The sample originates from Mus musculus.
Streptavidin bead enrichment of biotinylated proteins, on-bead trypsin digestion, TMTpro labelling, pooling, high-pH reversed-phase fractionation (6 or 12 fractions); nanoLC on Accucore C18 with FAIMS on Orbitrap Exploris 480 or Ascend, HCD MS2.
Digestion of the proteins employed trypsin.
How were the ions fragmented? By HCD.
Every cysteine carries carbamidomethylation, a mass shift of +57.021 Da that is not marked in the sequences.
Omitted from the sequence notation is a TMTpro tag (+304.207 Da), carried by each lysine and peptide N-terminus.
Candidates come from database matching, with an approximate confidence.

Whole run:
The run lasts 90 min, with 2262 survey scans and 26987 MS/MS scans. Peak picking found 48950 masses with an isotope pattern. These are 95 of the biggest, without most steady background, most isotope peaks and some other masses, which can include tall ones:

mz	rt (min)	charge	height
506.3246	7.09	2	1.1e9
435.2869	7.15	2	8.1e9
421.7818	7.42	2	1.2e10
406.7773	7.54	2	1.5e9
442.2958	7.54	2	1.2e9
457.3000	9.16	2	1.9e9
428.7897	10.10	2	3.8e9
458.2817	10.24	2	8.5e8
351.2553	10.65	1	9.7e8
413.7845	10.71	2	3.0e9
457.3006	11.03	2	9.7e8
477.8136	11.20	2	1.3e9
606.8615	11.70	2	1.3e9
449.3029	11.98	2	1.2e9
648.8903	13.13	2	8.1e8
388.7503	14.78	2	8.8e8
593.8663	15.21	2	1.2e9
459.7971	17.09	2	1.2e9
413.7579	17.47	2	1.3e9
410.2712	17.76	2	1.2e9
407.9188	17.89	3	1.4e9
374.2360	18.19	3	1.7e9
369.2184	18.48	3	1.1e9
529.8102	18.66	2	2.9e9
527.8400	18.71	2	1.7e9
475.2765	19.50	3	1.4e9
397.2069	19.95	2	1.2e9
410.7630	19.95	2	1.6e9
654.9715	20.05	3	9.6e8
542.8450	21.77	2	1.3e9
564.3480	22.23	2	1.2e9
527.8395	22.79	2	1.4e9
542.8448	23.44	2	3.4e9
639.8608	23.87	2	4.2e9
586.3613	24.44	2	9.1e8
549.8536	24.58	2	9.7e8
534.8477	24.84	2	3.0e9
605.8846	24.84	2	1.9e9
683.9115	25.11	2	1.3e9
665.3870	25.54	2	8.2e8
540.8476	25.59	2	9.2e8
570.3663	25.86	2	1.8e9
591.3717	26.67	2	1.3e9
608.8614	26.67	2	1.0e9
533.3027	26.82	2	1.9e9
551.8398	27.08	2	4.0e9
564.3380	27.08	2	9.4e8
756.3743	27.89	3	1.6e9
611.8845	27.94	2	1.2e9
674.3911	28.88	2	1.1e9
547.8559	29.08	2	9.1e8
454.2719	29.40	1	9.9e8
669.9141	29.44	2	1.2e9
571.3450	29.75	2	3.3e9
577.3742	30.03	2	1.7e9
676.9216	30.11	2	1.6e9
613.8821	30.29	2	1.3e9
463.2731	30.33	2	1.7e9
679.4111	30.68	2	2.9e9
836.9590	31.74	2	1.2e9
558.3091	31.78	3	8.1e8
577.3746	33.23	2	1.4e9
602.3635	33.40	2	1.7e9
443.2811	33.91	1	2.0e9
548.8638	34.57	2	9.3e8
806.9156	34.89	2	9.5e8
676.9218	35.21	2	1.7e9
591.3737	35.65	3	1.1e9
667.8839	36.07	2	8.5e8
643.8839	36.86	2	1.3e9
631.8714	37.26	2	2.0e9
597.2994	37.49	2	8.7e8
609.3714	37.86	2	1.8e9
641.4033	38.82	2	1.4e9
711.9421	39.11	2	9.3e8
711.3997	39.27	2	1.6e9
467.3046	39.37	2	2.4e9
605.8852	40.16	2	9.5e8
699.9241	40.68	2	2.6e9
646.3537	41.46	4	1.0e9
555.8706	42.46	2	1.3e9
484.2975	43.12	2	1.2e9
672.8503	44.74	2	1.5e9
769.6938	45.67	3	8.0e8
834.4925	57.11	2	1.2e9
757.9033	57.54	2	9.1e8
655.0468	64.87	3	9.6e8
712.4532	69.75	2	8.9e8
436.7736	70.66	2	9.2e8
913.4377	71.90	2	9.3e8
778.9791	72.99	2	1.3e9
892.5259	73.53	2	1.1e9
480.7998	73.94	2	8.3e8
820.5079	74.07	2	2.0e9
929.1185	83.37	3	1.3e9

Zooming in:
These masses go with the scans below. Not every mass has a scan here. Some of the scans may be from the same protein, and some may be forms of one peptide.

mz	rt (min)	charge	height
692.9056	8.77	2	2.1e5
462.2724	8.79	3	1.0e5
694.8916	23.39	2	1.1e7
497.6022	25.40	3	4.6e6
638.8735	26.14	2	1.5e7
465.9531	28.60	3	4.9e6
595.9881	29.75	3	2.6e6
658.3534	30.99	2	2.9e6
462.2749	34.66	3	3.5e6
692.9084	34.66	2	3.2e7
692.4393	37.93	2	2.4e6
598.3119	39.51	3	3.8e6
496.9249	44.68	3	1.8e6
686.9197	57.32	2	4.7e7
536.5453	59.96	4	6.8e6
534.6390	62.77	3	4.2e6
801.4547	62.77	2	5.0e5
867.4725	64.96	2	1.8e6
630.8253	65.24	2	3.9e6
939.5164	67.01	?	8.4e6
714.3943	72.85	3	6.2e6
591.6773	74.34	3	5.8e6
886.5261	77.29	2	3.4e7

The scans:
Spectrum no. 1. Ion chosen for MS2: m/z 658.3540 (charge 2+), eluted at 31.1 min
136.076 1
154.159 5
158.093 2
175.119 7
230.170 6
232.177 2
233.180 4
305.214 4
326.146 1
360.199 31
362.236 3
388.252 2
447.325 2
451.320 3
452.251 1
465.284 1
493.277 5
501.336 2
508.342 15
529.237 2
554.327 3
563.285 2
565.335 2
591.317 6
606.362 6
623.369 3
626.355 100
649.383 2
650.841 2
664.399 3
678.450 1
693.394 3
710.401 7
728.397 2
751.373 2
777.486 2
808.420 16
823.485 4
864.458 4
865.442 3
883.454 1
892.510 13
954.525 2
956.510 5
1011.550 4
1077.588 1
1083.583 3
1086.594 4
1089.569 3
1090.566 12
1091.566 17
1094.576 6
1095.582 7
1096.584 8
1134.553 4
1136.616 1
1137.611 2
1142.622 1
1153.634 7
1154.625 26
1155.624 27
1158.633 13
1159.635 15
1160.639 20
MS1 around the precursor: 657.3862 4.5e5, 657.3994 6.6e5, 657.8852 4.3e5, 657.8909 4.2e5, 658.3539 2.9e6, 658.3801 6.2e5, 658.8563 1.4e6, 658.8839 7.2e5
Fragment ions: y1+ (175.119) | y3+ (360.199) | y6+ (751.373) | y7+ (864.458) | b1+ (452.251) | b2+ (565.335) | b3+ (728.397) | b5+ (956.510) | y1-NH3+ (158.093) | b2-CH4SO+ (501.336) | b3-CH4SO+ (664.399) | b4-CH4SO+ (777.486) | b5-CH4SO+ (892.510) | b7-CH4SO+ (1077.588) | p-CH4SO++ (626.355) | imm. Y (136.076) | whole tag (305.214)
Suggested sequence: M[Oxidation]LYLDGQR - weak
Protein: Acyl-coenzyme A thioesterase 9, mitochondrial (Acot9, Q9R0X4) (or a close relative), if the peptide is right

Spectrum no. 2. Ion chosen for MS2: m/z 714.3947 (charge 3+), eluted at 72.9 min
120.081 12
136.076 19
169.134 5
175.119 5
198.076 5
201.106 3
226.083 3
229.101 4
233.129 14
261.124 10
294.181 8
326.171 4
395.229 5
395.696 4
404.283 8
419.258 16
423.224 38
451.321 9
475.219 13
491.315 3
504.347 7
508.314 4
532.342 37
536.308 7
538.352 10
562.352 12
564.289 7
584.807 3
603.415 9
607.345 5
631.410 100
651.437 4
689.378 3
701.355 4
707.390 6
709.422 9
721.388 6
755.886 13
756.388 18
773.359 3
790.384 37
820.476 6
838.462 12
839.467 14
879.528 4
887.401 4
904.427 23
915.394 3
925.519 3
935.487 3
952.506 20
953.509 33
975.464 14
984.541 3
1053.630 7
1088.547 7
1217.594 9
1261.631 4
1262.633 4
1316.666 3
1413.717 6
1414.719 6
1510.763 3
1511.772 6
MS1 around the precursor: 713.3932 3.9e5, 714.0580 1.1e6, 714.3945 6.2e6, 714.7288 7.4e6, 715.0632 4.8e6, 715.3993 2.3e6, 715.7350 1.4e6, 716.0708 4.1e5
Fragment ions: y1+ (175.119) | y4+ (564.289) | y6+ (790.384) | y6++ (395.696) | y7+ (904.427) | y8+ (975.464) | y9+ (1088.547) | y10+ (1217.594) | y11+ (1316.666) | y12+ (1413.717) | y13+ (1510.763) | y13++ (755.886) | b1+ (419.258) | b2+ (532.342) | b3+ (631.410) | b7+ (1053.630) | y6-NH3+ (773.359) | y7-NH3+ (887.401) | a2+ (504.347) | a3+ (603.415) | int(VPP) (294.181) | int(PVE) (326.171) | int(PPVE) (423.224) | int(PPVEL) (536.308) | int(PPVELA) (607.345) | imm. F (120.081) | y13++ isotope (756.388) | y12+ isotope (1414.719) | y13+ isotope (1511.772)
Suggested sequence: NLVPPVELANPENQFR - very strong
Protein: Guanine nucleotide-binding protein G(s) subunit alpha isoforms XLas (Gnas, Q6R0H7)

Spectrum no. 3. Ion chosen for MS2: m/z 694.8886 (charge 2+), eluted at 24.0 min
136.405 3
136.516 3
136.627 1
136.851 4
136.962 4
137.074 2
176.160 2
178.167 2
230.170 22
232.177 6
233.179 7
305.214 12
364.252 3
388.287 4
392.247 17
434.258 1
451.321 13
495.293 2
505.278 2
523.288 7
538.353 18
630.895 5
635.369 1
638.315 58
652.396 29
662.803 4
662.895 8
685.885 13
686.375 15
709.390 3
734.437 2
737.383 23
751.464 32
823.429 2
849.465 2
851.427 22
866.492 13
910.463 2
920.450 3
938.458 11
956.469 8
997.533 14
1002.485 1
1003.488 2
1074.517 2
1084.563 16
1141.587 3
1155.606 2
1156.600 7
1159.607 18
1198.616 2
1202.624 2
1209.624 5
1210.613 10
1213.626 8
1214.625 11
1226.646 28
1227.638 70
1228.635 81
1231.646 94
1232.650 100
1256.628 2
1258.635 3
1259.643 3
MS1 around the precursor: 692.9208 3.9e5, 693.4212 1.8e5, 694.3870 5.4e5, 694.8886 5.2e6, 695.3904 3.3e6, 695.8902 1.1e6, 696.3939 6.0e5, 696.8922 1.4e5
Fragment ions: y1+ (451.321) | y2+ (538.353) | y3+ (652.396) | y4+ (751.464) | y5+ (866.492) | y6+ (997.533) | b1+ (392.247) | b2+ (523.288) | b3+ (638.315) | b4+ (737.383) | b5+ (851.427) | b6+ (938.458) | y3-NH3+ (635.369) | y4-NH3+ (734.437) | y5-NH3+ (849.465) | b2-H2O+ (505.278) | b6-H2O+ (920.450) | a1+ (364.252) | a2+ (495.293) | a4+ (709.390) | a5+ (823.429) | a6+ (910.463) | p-H2O++ (685.885) | p-NH3++ (686.375) | whole tag (305.214)
Suggested sequence: SMDVNSK - very strong
Protein: Tyrosine-protein phosphatase non-receptor type substrate 1 (Sirpa, P97797)

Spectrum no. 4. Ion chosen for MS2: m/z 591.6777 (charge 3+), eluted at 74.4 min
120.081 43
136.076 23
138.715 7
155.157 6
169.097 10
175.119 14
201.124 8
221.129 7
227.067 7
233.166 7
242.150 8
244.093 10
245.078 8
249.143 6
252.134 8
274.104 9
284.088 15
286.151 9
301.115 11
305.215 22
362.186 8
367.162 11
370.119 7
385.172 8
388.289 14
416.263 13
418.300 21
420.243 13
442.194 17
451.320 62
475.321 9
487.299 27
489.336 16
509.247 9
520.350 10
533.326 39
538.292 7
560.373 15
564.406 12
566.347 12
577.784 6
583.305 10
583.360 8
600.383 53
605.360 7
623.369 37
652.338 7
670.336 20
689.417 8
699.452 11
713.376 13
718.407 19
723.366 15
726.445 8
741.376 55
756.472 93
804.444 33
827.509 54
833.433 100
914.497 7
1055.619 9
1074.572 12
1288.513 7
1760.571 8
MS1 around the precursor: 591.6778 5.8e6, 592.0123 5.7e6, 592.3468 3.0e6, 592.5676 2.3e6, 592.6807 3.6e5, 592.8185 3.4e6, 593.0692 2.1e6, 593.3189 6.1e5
Fragment ions: y1+ (175.119) | y3+ (416.263) | y4+ (487.299) | y5+ (600.383) | y6+ (699.452) | y7+ (756.472) | y8+ (827.509) | y10+ (1055.619) | b1+ (420.243) | b2+ (533.326) | b4+ (718.407) | b5+ (833.433) | b8+ (1074.572) | y2-NH3+ (286.151) | y5-NH3+ (583.360) | int(IQ) (242.150) | int(QD) (244.093) | int(GQD) (301.115) | whole tag (305.215)
Suggested sequence: DLGQDLAGVIAIQR - very strong
Protein: Spectrin beta chain, erythrocytic (Sptb, P15508)

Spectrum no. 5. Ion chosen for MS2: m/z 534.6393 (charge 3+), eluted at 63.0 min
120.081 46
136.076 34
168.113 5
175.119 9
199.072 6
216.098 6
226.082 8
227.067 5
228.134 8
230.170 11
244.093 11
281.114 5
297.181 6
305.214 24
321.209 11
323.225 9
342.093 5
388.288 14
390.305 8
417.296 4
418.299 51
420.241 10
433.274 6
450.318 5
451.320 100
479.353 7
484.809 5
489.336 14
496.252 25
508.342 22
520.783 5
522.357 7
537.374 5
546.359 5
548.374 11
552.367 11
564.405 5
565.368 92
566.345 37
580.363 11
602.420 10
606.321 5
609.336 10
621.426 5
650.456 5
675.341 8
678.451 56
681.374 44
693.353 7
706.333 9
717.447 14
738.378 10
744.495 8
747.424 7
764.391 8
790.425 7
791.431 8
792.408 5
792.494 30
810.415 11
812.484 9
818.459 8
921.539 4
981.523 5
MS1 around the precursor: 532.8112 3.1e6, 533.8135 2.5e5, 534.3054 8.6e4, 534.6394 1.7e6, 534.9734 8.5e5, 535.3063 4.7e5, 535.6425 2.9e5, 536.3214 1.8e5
Fragment ions: y1+ (451.320) | y2+ (566.345) | y3+ (681.374) | y4+ (810.415) | b1+ (418.299) | b2+ (565.368) | b3+ (678.451) | b4+ (792.494) | b5+ (921.539) | y4-H2O+ (792.408) | a1+ (390.305) | a2+ (537.374) | a3+ (650.456) | int(NE-CO) (216.098) | int(NE-H2O) (226.082) | int(LN) (228.134) | int(NE) (244.093) | imm. F (120.081) | whole tag (305.214)
Suggested sequence: LFLNEDDK - very strong
Protein: Glutaminase kidney isoform, mitochondrial (Gls, D3Z7P3)

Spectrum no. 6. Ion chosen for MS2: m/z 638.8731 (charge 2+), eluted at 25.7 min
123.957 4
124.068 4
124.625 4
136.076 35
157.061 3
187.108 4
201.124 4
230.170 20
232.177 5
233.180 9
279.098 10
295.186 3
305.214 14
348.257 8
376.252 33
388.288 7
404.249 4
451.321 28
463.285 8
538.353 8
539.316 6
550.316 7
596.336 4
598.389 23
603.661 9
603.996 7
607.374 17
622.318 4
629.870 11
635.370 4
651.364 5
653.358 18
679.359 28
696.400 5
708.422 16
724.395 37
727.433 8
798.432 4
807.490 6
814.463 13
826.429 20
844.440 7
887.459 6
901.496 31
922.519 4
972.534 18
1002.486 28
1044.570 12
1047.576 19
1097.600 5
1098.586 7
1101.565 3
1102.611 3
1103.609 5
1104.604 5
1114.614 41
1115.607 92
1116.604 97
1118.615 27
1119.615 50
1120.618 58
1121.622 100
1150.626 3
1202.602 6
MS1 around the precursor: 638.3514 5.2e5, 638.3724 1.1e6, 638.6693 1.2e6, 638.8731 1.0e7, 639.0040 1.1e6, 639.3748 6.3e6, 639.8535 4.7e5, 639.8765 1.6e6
Fragment ions: no ion series assigned
Suggested sequence: no confident match

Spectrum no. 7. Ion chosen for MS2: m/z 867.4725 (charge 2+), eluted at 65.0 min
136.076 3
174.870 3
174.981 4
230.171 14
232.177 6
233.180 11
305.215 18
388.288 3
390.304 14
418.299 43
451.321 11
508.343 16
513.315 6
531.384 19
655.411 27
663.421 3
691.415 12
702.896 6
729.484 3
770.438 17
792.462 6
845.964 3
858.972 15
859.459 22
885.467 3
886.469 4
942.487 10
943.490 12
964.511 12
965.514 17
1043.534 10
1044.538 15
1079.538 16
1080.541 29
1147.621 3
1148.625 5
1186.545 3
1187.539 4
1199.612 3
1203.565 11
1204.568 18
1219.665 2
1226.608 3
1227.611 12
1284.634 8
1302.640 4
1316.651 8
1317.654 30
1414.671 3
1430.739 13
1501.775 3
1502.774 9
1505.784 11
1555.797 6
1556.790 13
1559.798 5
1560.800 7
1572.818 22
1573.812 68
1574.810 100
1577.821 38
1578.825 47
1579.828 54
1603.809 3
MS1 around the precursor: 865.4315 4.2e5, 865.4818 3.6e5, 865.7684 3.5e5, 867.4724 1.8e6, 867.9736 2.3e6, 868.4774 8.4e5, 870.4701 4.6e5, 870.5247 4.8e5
Fragment ions: y1+ (451.321) | y2+ (508.343) | y3+ (655.411) | y4+ (770.438) | y5+ (885.467) | y6+ (942.487) | y7+ (1043.534) | y8+ (1203.565) | y9+ (1316.651) | b1+ (418.299) | b2+ (531.384) | b3+ (691.415) | b4+ (792.462) | b6+ (964.511) | b7+ (1079.538) | b8+ (1226.608) | y8-NH3+ (1186.545) | a1+ (390.304) | a3+ (663.421) | whole tag (305.215) | y8-NH3+ isotope (1187.539)
Suggested sequence: LLCTGDDFGK - very strong
Protein: Echinoderm microtubule-associated protein-like 1 (Eml1, Q05BC3)

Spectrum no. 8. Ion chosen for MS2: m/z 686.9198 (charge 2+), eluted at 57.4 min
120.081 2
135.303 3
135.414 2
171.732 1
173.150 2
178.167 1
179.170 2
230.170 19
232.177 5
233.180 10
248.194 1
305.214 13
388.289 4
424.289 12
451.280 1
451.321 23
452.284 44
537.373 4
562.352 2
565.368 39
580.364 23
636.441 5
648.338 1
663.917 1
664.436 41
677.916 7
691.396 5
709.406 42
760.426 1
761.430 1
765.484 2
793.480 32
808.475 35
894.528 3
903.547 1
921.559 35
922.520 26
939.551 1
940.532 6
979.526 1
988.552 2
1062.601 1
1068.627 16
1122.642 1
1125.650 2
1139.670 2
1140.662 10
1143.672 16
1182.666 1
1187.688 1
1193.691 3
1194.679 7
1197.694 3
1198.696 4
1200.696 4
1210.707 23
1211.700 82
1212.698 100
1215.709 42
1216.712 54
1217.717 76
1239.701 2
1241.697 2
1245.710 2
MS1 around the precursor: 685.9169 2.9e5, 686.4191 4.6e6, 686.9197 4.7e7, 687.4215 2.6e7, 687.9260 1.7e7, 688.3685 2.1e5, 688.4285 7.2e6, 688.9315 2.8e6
Fragment ions: no ion series assigned
Suggested sequence: unidentified

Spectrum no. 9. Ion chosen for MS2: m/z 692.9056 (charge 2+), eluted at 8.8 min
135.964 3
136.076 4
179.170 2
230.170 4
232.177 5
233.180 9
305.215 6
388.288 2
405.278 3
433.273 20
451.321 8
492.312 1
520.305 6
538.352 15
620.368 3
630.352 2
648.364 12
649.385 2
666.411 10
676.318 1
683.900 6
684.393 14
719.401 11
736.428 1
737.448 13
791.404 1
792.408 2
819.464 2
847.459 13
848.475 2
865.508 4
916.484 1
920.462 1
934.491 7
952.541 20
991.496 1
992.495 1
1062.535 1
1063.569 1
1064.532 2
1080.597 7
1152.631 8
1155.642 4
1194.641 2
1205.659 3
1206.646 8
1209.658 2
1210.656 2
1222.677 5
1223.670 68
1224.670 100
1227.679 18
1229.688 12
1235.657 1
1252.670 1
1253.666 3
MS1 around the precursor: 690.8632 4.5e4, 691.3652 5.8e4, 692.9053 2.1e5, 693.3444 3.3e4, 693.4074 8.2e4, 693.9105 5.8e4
Fragment ions: y1+ (451.321) | y2+ (538.352) | y3+ (666.411) | y4+ (737.448) | y5+ (865.508) | y6+ (952.541) | b1+ (433.273) | b2+ (520.305) | b3+ (648.364) | b4+ (719.401) | b5+ (847.459) | b6+ (934.491) | y3-NH3+ (649.385) | y5-NH3+ (848.475) | b3-H2O+ (630.352) | b6-H2O+ (916.484) | a1+ (405.278) | a2+ (492.312) | a3+ (620.368) | a5+ (819.464) | p-H2O++ (683.900) | p-NH3++ (684.393) | whole tag (305.215)
Suggested sequence: QSQAQSK - very strong
Protein: Brefeldin A-inhibited guanine nucleotide-exchange protein 2 (Arfgef2, A2A5R2)

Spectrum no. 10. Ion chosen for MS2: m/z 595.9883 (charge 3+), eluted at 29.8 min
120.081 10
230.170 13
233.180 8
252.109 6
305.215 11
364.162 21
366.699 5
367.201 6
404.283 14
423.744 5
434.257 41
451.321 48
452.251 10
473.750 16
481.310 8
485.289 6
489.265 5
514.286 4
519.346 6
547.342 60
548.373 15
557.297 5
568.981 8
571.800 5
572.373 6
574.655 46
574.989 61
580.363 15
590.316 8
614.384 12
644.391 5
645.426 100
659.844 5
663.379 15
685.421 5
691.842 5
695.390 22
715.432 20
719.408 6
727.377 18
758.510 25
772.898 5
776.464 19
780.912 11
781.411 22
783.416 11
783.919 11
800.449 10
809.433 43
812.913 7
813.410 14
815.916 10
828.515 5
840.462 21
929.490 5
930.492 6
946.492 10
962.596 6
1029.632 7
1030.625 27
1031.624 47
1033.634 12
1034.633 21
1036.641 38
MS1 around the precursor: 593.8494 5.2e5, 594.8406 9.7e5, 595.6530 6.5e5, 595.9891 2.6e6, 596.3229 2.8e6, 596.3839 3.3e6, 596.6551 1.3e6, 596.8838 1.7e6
Fragment ions: y1+ (451.321) | y2+ (580.363) | y3+ (695.390) | y4+ (809.433) | y5+ (946.492) | y5++ (473.750) | b1+ (452.251) | b3+ (727.377) | b4+ (840.462) | b5++ (489.265) | b3-CH4SO+ (663.379) | b4-CH4SO+ (776.464) | p-CH4SO+++ (574.655) | p-NH3+++ (590.316) | imm. F (120.081) | whole tag (305.215) | p-CH4SO+++ isotope (574.989)
Suggested sequence: M[Oxidation]FQLHNDEK - very strong
Protein: Acyl-coenzyme A thioesterase 9, mitochondrial (Acot9, Q9R0X4)

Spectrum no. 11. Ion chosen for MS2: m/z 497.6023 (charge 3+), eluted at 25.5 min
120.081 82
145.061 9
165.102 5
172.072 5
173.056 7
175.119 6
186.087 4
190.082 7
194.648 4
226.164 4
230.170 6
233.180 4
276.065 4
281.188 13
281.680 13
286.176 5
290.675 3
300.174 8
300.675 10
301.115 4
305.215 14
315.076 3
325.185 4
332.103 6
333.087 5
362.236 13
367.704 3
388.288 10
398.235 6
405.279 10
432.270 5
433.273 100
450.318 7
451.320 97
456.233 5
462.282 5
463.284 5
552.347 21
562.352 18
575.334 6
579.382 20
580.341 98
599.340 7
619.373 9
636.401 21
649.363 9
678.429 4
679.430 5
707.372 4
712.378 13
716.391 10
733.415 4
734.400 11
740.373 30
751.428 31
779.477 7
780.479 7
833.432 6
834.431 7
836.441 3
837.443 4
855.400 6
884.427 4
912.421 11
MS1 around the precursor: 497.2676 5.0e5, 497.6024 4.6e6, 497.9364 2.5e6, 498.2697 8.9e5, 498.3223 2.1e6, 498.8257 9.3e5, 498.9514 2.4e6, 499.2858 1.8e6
Fragment ions: y1+ (451.320) | y1++ (226.164) | y2+ (579.382) | y3+ (636.401) | y4+ (751.428) | y5++ (456.233) | b1+ (362.236) | b2+ (433.273) | b3+ (580.341) | b4+ (740.373) | b5+ (855.400) | b6+ (912.421) | y2-NH3+ (562.352) | y2-NH3++ (281.680) | y3-NH3+ (619.373) | y4-H2O+ (733.415) | y4-NH3+ (734.400) | y4-NH3++ (367.704) | a2+ (405.279) | a3+ (552.347) | a4+ (712.378) | a6+ (884.427) | int(N[Deamidated]G-CO) (145.061) | int(N[Deamidated]G) (173.056) | int(GQ) (186.087) | int(CN[Deamidated]) (276.065) | int(N[Deamidated]GQ) (301.115) | int(CN[Deamidated]G) (333.087) | imm. F (120.081) | whole tag (305.215)
Suggested sequence: GAFCN[Deamidated]GQK - very strong
Protein: Inositol monophosphatase 1 (Impa1, O55023)

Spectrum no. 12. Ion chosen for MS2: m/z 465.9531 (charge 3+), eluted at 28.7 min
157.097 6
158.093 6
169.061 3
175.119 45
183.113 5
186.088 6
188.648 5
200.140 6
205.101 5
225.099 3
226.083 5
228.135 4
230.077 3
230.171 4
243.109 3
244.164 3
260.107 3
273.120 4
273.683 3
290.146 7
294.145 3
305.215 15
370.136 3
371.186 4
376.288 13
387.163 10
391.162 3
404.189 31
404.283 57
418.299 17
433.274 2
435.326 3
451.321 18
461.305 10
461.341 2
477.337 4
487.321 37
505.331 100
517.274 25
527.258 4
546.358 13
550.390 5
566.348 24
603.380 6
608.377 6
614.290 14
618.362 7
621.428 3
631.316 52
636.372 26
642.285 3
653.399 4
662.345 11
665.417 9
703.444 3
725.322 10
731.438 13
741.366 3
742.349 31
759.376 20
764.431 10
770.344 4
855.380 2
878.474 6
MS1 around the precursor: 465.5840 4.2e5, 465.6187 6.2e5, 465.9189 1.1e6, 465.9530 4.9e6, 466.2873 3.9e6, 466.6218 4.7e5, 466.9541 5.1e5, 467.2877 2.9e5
Fragment ions: y1+ (451.321) | y2+ (566.348) | y3+ (665.417) | b1+ (418.299) | b2+ (546.358) | b3+ (603.380) | b4+ (731.438) | a4+ (703.444) | whole tag (305.215)
Suggested sequence: LQGQVDK - strong
Protein: Spectrin beta chain, erythrocytic (Sptb, P15508)

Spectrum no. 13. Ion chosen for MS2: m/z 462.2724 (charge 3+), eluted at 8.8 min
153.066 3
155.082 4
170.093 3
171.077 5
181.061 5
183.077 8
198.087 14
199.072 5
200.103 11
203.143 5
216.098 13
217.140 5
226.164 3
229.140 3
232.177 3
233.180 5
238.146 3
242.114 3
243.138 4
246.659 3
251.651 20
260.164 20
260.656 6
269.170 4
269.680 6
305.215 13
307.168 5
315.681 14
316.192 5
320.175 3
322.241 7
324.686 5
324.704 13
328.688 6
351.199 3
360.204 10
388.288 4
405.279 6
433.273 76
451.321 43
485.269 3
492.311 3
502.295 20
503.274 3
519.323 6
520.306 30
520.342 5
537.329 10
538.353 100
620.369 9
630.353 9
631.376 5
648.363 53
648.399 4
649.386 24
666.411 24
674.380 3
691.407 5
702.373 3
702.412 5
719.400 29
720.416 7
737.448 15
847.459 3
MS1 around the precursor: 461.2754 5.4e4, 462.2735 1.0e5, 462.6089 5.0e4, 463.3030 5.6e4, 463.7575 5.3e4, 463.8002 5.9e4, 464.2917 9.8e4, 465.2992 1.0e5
Same neutral mass as scan 9, at another charge and at about the same time. The peaks in common include that scan's b2+, b3+, b4+, b5+, y1+, y2+, y3+ and y4+.
Fragment ions: y1+ (451.321) | y1++ (226.164) | y2+ (538.353) | y2++ (269.680) | y3+ (666.411) | y4+ (737.448) | b1+ (433.273) | b2+ (520.306) | b3+ (648.363) | b4+ (719.400) | b5+ (847.459) | y2-H2O+ (520.342) | y3-H2O+ (648.399) | y3-NH3+ (649.386) | y3-H2O++ (324.704) | y4-NH3+ (720.416) | b2-H2O+ (502.295) | b2-NH3+ (503.274) | b3-H2O+ (630.353) | b4-NH3+ (702.373) | a1+ (405.279) | a2+ (492.311) | a3+ (620.369) | a4+ (691.407) | int(SQ-H2O) (198.087) | int(QA) (200.103) | int(SQ) (216.098) | whole tag (305.215)
Suggested sequence: QSQAQSK - very strong
Protein: Brefeldin A-inhibited guanine nucleotide-exchange protein 2 (Arfgef2, A2A5R2)

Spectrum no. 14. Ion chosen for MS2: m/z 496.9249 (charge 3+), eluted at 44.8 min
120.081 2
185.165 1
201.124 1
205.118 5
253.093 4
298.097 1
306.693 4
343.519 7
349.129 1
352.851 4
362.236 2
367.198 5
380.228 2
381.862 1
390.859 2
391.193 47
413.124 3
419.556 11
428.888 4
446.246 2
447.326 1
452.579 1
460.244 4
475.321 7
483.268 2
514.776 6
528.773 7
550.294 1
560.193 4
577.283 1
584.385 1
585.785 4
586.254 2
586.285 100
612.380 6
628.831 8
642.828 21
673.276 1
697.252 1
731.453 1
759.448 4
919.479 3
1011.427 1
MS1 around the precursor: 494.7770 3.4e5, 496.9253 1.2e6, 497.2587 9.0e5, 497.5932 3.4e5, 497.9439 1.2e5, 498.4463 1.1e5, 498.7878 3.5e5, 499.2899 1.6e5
Fragment ions: y2+ (205.118) | b1+ (362.236) | b2+ (475.321) | b3+ (612.380) | b3++ (306.693) | b4+ (759.448) | b4++ (380.228) | b5+ (919.479) | b5++ (460.244) | b6++ (528.773) | b7++ (586.285) | b8++ (642.828) | b7-H2O++ (577.283) | a2+ (447.326) | a3+ (584.385) | a4+ (731.453) | int(HD) (253.093) | int(CH) (298.097) | int(CHD) (413.124) | int(FCHD) (560.193) | imm. F (120.081)
Suggested sequence: GIHFCHDLVS - very strong
Protein: Glutaminase kidney isoform, mitochondrial (Gls, D3Z7P3)

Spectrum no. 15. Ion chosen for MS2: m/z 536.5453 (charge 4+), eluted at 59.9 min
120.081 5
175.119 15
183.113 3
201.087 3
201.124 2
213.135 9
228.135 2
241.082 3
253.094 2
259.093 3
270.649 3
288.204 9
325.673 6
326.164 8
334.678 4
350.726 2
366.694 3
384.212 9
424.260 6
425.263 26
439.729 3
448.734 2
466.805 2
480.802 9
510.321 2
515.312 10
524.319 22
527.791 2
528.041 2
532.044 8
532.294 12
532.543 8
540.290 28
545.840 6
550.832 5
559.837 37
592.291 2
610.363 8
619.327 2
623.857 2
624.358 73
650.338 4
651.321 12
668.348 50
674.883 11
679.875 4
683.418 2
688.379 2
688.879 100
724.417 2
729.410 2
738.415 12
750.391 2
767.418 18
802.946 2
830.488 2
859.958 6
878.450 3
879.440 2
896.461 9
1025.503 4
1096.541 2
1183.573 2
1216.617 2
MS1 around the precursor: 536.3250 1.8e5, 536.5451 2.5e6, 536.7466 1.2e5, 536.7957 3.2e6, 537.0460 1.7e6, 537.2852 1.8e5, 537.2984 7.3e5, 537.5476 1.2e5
Fragment ions: y1+ (175.119) | y2+ (288.204) | y3+ (425.263) | y3++ (213.135) | y4+ (540.290) | y4++ (270.649) | y5+ (668.348) | y5++ (334.678) | y6+ (767.418) | y6++ (384.212) | y7+ (896.461) | y7++ (448.734) | y8+ (1025.503) | y9+ (1096.541) | y10+ (1183.573) | y10++ (592.291) | b4++ (350.726) | b5++ (424.260) | b6++ (480.802) | b7++ (524.319) | b8++ (559.837) | b9++ (624.358) | b10++ (688.879) | b11++ (738.415) | b13++ (859.958) | b14+++ (619.327) | y5-H2O+ (650.338) | y5-NH3+ (651.321) | y5-H2O++ (325.673) | y5-NH3++ (326.164) | y6-NH3+ (750.391) | y7-H2O+ (878.450) | y7-NH3+ (879.440) | y7-H2O++ (439.729) | b4-NH3+ (683.418) | b5-NH3+ (830.488) | b7-H2O++ (515.312) | b8-H2O++ (550.832) | b10-H2O++ (679.875) | b11-H2O++ (729.410) | p-H2O++++ (532.044) | p-NH3++++ (532.294) | int(LS-H2O) (183.113) | int(AE) (201.087) | int(LS) (201.124) | int(VQ) (228.135) | int(EE-H2O) (241.082) | int(DH) (253.094) | int(EE) (259.093) | imm. F (120.081) | p-NH3++++ isotope (532.543)
Suggested sequence: RAPAFLSAEEVQDHLR - very strong
Protein: Ketimine reductase mu-crystallin (Crym, O54983)

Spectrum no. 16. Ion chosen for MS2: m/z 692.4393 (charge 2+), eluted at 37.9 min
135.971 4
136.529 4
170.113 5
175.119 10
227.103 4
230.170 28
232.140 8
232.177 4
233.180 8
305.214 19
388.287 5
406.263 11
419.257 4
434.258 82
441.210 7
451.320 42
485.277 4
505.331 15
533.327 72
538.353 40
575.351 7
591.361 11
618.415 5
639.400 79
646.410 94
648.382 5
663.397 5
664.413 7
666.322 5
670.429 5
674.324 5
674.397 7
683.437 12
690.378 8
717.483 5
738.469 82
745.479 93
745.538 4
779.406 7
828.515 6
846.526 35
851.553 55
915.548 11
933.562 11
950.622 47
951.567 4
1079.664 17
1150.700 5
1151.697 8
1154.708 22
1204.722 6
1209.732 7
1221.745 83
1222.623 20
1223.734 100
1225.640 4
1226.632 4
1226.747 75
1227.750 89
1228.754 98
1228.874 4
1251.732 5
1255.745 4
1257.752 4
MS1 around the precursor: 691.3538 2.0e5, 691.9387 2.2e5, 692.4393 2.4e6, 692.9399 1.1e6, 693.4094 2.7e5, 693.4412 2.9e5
Fragment ions: y1+ (451.320) | y2+ (538.353) | y3+ (639.400) | y4+ (738.469) | y5+ (851.553) | y6+ (950.622) | b1+ (434.258) | b2+ (533.327) | b3+ (646.410) | b4+ (745.479) | b5+ (846.526) | b6+ (933.562) | b5-H2O+ (828.515) | b6-H2O+ (915.548) | a1+ (406.263) | a2+ (505.331) | a3+ (618.415) | a4+ (717.483) | p-H2O++ (683.437) | whole tag (305.214)
Suggested sequence: EVIVTSK - very strong
Protein: Cyclin-dependent kinase 12 (Cdk12, Q14AX6)

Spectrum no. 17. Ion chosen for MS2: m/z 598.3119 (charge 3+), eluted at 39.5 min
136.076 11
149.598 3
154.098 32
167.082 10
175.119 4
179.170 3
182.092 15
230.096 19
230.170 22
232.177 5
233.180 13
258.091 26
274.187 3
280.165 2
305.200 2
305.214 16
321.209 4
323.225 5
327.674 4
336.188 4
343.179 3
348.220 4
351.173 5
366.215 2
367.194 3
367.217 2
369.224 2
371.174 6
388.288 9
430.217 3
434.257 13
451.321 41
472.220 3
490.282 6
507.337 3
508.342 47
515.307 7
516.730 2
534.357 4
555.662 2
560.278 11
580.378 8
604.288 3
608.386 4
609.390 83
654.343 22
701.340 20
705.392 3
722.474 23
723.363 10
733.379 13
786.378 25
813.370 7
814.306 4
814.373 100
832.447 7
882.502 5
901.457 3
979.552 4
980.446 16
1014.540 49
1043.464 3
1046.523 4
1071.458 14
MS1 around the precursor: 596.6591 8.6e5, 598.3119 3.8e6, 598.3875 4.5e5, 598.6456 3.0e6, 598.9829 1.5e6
Fragment ions: y1+ (451.321) | y2+ (508.342) | y3+ (609.390) | y3++ (305.200) | y4+ (722.474) | y5+ (882.502) | y6+ (979.552) | y6++ (490.282) | b1+ (434.257) | b3+ (654.343) | b4+ (814.373) | b6+ (1071.458) | a4+ (786.378) | a6+ (1043.464) | int(CP-CO) (230.096) | int(CP) (258.091) | int(PCI) (371.174) | int(PCIT) (472.220) | imm. Y (136.076) | whole tag (305.214)
Suggested sequence: EYGCPCITGK - very strong
Protein: Elongation factor G, mitochondrial (Gfm1, Q8K0D5)

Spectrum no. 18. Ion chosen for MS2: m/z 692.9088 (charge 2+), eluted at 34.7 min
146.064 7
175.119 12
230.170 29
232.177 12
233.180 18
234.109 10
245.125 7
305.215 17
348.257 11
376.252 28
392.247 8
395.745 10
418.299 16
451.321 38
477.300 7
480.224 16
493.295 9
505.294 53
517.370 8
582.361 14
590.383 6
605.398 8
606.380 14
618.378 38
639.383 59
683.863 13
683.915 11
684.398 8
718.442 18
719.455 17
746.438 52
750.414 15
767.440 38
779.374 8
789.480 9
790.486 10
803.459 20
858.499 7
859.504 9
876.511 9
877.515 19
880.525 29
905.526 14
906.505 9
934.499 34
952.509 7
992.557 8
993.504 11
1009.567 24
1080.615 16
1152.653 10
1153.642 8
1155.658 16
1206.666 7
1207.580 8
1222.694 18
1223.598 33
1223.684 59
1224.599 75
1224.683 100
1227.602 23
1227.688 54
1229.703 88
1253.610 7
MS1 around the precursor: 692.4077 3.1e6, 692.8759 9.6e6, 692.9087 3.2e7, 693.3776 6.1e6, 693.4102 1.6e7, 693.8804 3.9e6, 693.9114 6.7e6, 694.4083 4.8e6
Fragment ions: y1+ (451.321) | y2+ (582.361) | y3+ (639.383) | y4+ (767.440) | y5+ (880.525) | y6+ (1009.567) | b1+ (376.252) | b2+ (505.294) | b3+ (618.378) | b4+ (746.438) | b5+ (803.459) | b6+ (934.499) | y4-NH3+ (750.414) | a1+ (348.257) | a2+ (477.300) | a3+ (590.383) | a4+ (718.442) | a6+ (906.505) | p-NH3++ (684.398) | whole tag (305.215)
Suggested sequence: AEIQGMK - very strong
Protein: Guided entry of tail-anchored proteins factor 1 (Get1, Q8K0D7)
Probably co-isolated: STIIGESMSR (2+), giving y1+ (175.119) | y4+ (480.224) | b2+ (493.295) | b3+ (606.380) | y7+ (779.374) | b6+ (905.526) | b7+ (992.557) | y9+ (993.504)

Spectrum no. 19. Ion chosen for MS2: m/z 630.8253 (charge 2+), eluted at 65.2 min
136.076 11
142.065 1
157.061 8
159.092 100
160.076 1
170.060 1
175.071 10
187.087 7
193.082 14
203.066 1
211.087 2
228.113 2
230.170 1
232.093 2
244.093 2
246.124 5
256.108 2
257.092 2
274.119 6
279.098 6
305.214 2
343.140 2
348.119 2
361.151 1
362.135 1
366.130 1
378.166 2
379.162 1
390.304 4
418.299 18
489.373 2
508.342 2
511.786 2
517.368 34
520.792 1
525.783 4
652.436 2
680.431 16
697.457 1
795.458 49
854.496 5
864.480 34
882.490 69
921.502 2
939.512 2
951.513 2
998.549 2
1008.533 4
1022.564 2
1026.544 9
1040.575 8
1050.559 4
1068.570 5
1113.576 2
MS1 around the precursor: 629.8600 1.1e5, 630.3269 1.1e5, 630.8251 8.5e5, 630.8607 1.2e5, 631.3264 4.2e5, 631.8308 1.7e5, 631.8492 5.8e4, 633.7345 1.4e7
Fragment ions: y2+ (193.082) | y3+ (379.162) | b1+ (418.299) | b2+ (517.368) | b3+ (680.431) | b4+ (795.458) | b5+ (882.490) | b6+ (1068.570) | y2-H2O+ (175.071) | y3-H2O+ (361.151) | b5-H2O+ (864.480) | b6-H2O+ (1050.559) | a1+ (390.304) | a2+ (489.373) | a3+ (652.436) | a5+ (854.496) | a6+ (1040.575) | int(DS) (203.066) | int(SW-CO) (246.124) | int(SW-H2O) (256.108) | int(SW) (274.119) | int(YD) (279.098) | int(YDS-H2O) (348.119) | int(YDS) (366.130) | int(VYD) (378.166) | imm. Y (136.076) | imm. W (159.092) | whole tag (305.214)
Suggested sequence: LVYDSWSS - very strong
Protein: Ketimine reductase mu-crystallin (Crym, O54983)

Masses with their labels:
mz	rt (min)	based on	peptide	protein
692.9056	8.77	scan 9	QSQAQSK	Arfgef2
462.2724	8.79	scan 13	QSQAQSK	Arfgef2
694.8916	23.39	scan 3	SMDVNSK	Sirpa
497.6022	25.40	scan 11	GAFCN[Deamidated]GQK	Impa1
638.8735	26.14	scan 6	unassigned	-
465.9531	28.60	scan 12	LQGQVDK	Sptb
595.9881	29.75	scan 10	M[Oxidation]FQLHNDEK	Acot9
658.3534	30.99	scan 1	M[Oxidation]LYLDGQR (uncertain)	Acot9 (or a close relative), if the peptide is right
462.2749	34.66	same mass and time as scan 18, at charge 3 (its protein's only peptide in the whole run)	AEIQGMK	Get1 (rests on one peptide)
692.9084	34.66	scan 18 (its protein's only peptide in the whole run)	AEIQGMK	Get1 (rests on one peptide)
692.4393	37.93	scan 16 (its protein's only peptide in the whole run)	EVIVTSK	Cdk12 (rests on one peptide)
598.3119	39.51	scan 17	EYGCPCITGK	Gfm1
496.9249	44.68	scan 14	GIHFCHDLVS	Gls
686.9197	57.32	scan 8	unassigned	-
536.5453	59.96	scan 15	RAPAFLSAEEVQDHLR	Crym
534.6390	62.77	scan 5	LFLNEDDK	Gls
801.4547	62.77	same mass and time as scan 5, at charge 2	LFLNEDDK	Gls
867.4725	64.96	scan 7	LLCTGDDFGK	Eml1
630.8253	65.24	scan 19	LVYDSWSS	Crym
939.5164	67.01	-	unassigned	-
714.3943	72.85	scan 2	NLVPPVELANPENQFR	Gnas
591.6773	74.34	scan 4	DLGQDLAGVIAIQR	Sptb
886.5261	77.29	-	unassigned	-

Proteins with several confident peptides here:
- Scans 4 and 12: 2 peptides of Spectrin beta chain, erythrocytic (Sptb, P15508). These scans cover residues 974-987 and 1656-1662 of its 2128 residues.
- Scans 5 and 14: 2 peptides of Glutaminase kidney isoform, mitochondrial (Gls, D3Z7P3). These scans cover residues 326-333 and 519-528 of its 674 residues.
- Scans 15 and 19: 2 peptides of Ketimine reductase mu-crystallin (Crym, O54983). These scans cover residues 3-18 and 304-311 of its 313 residues.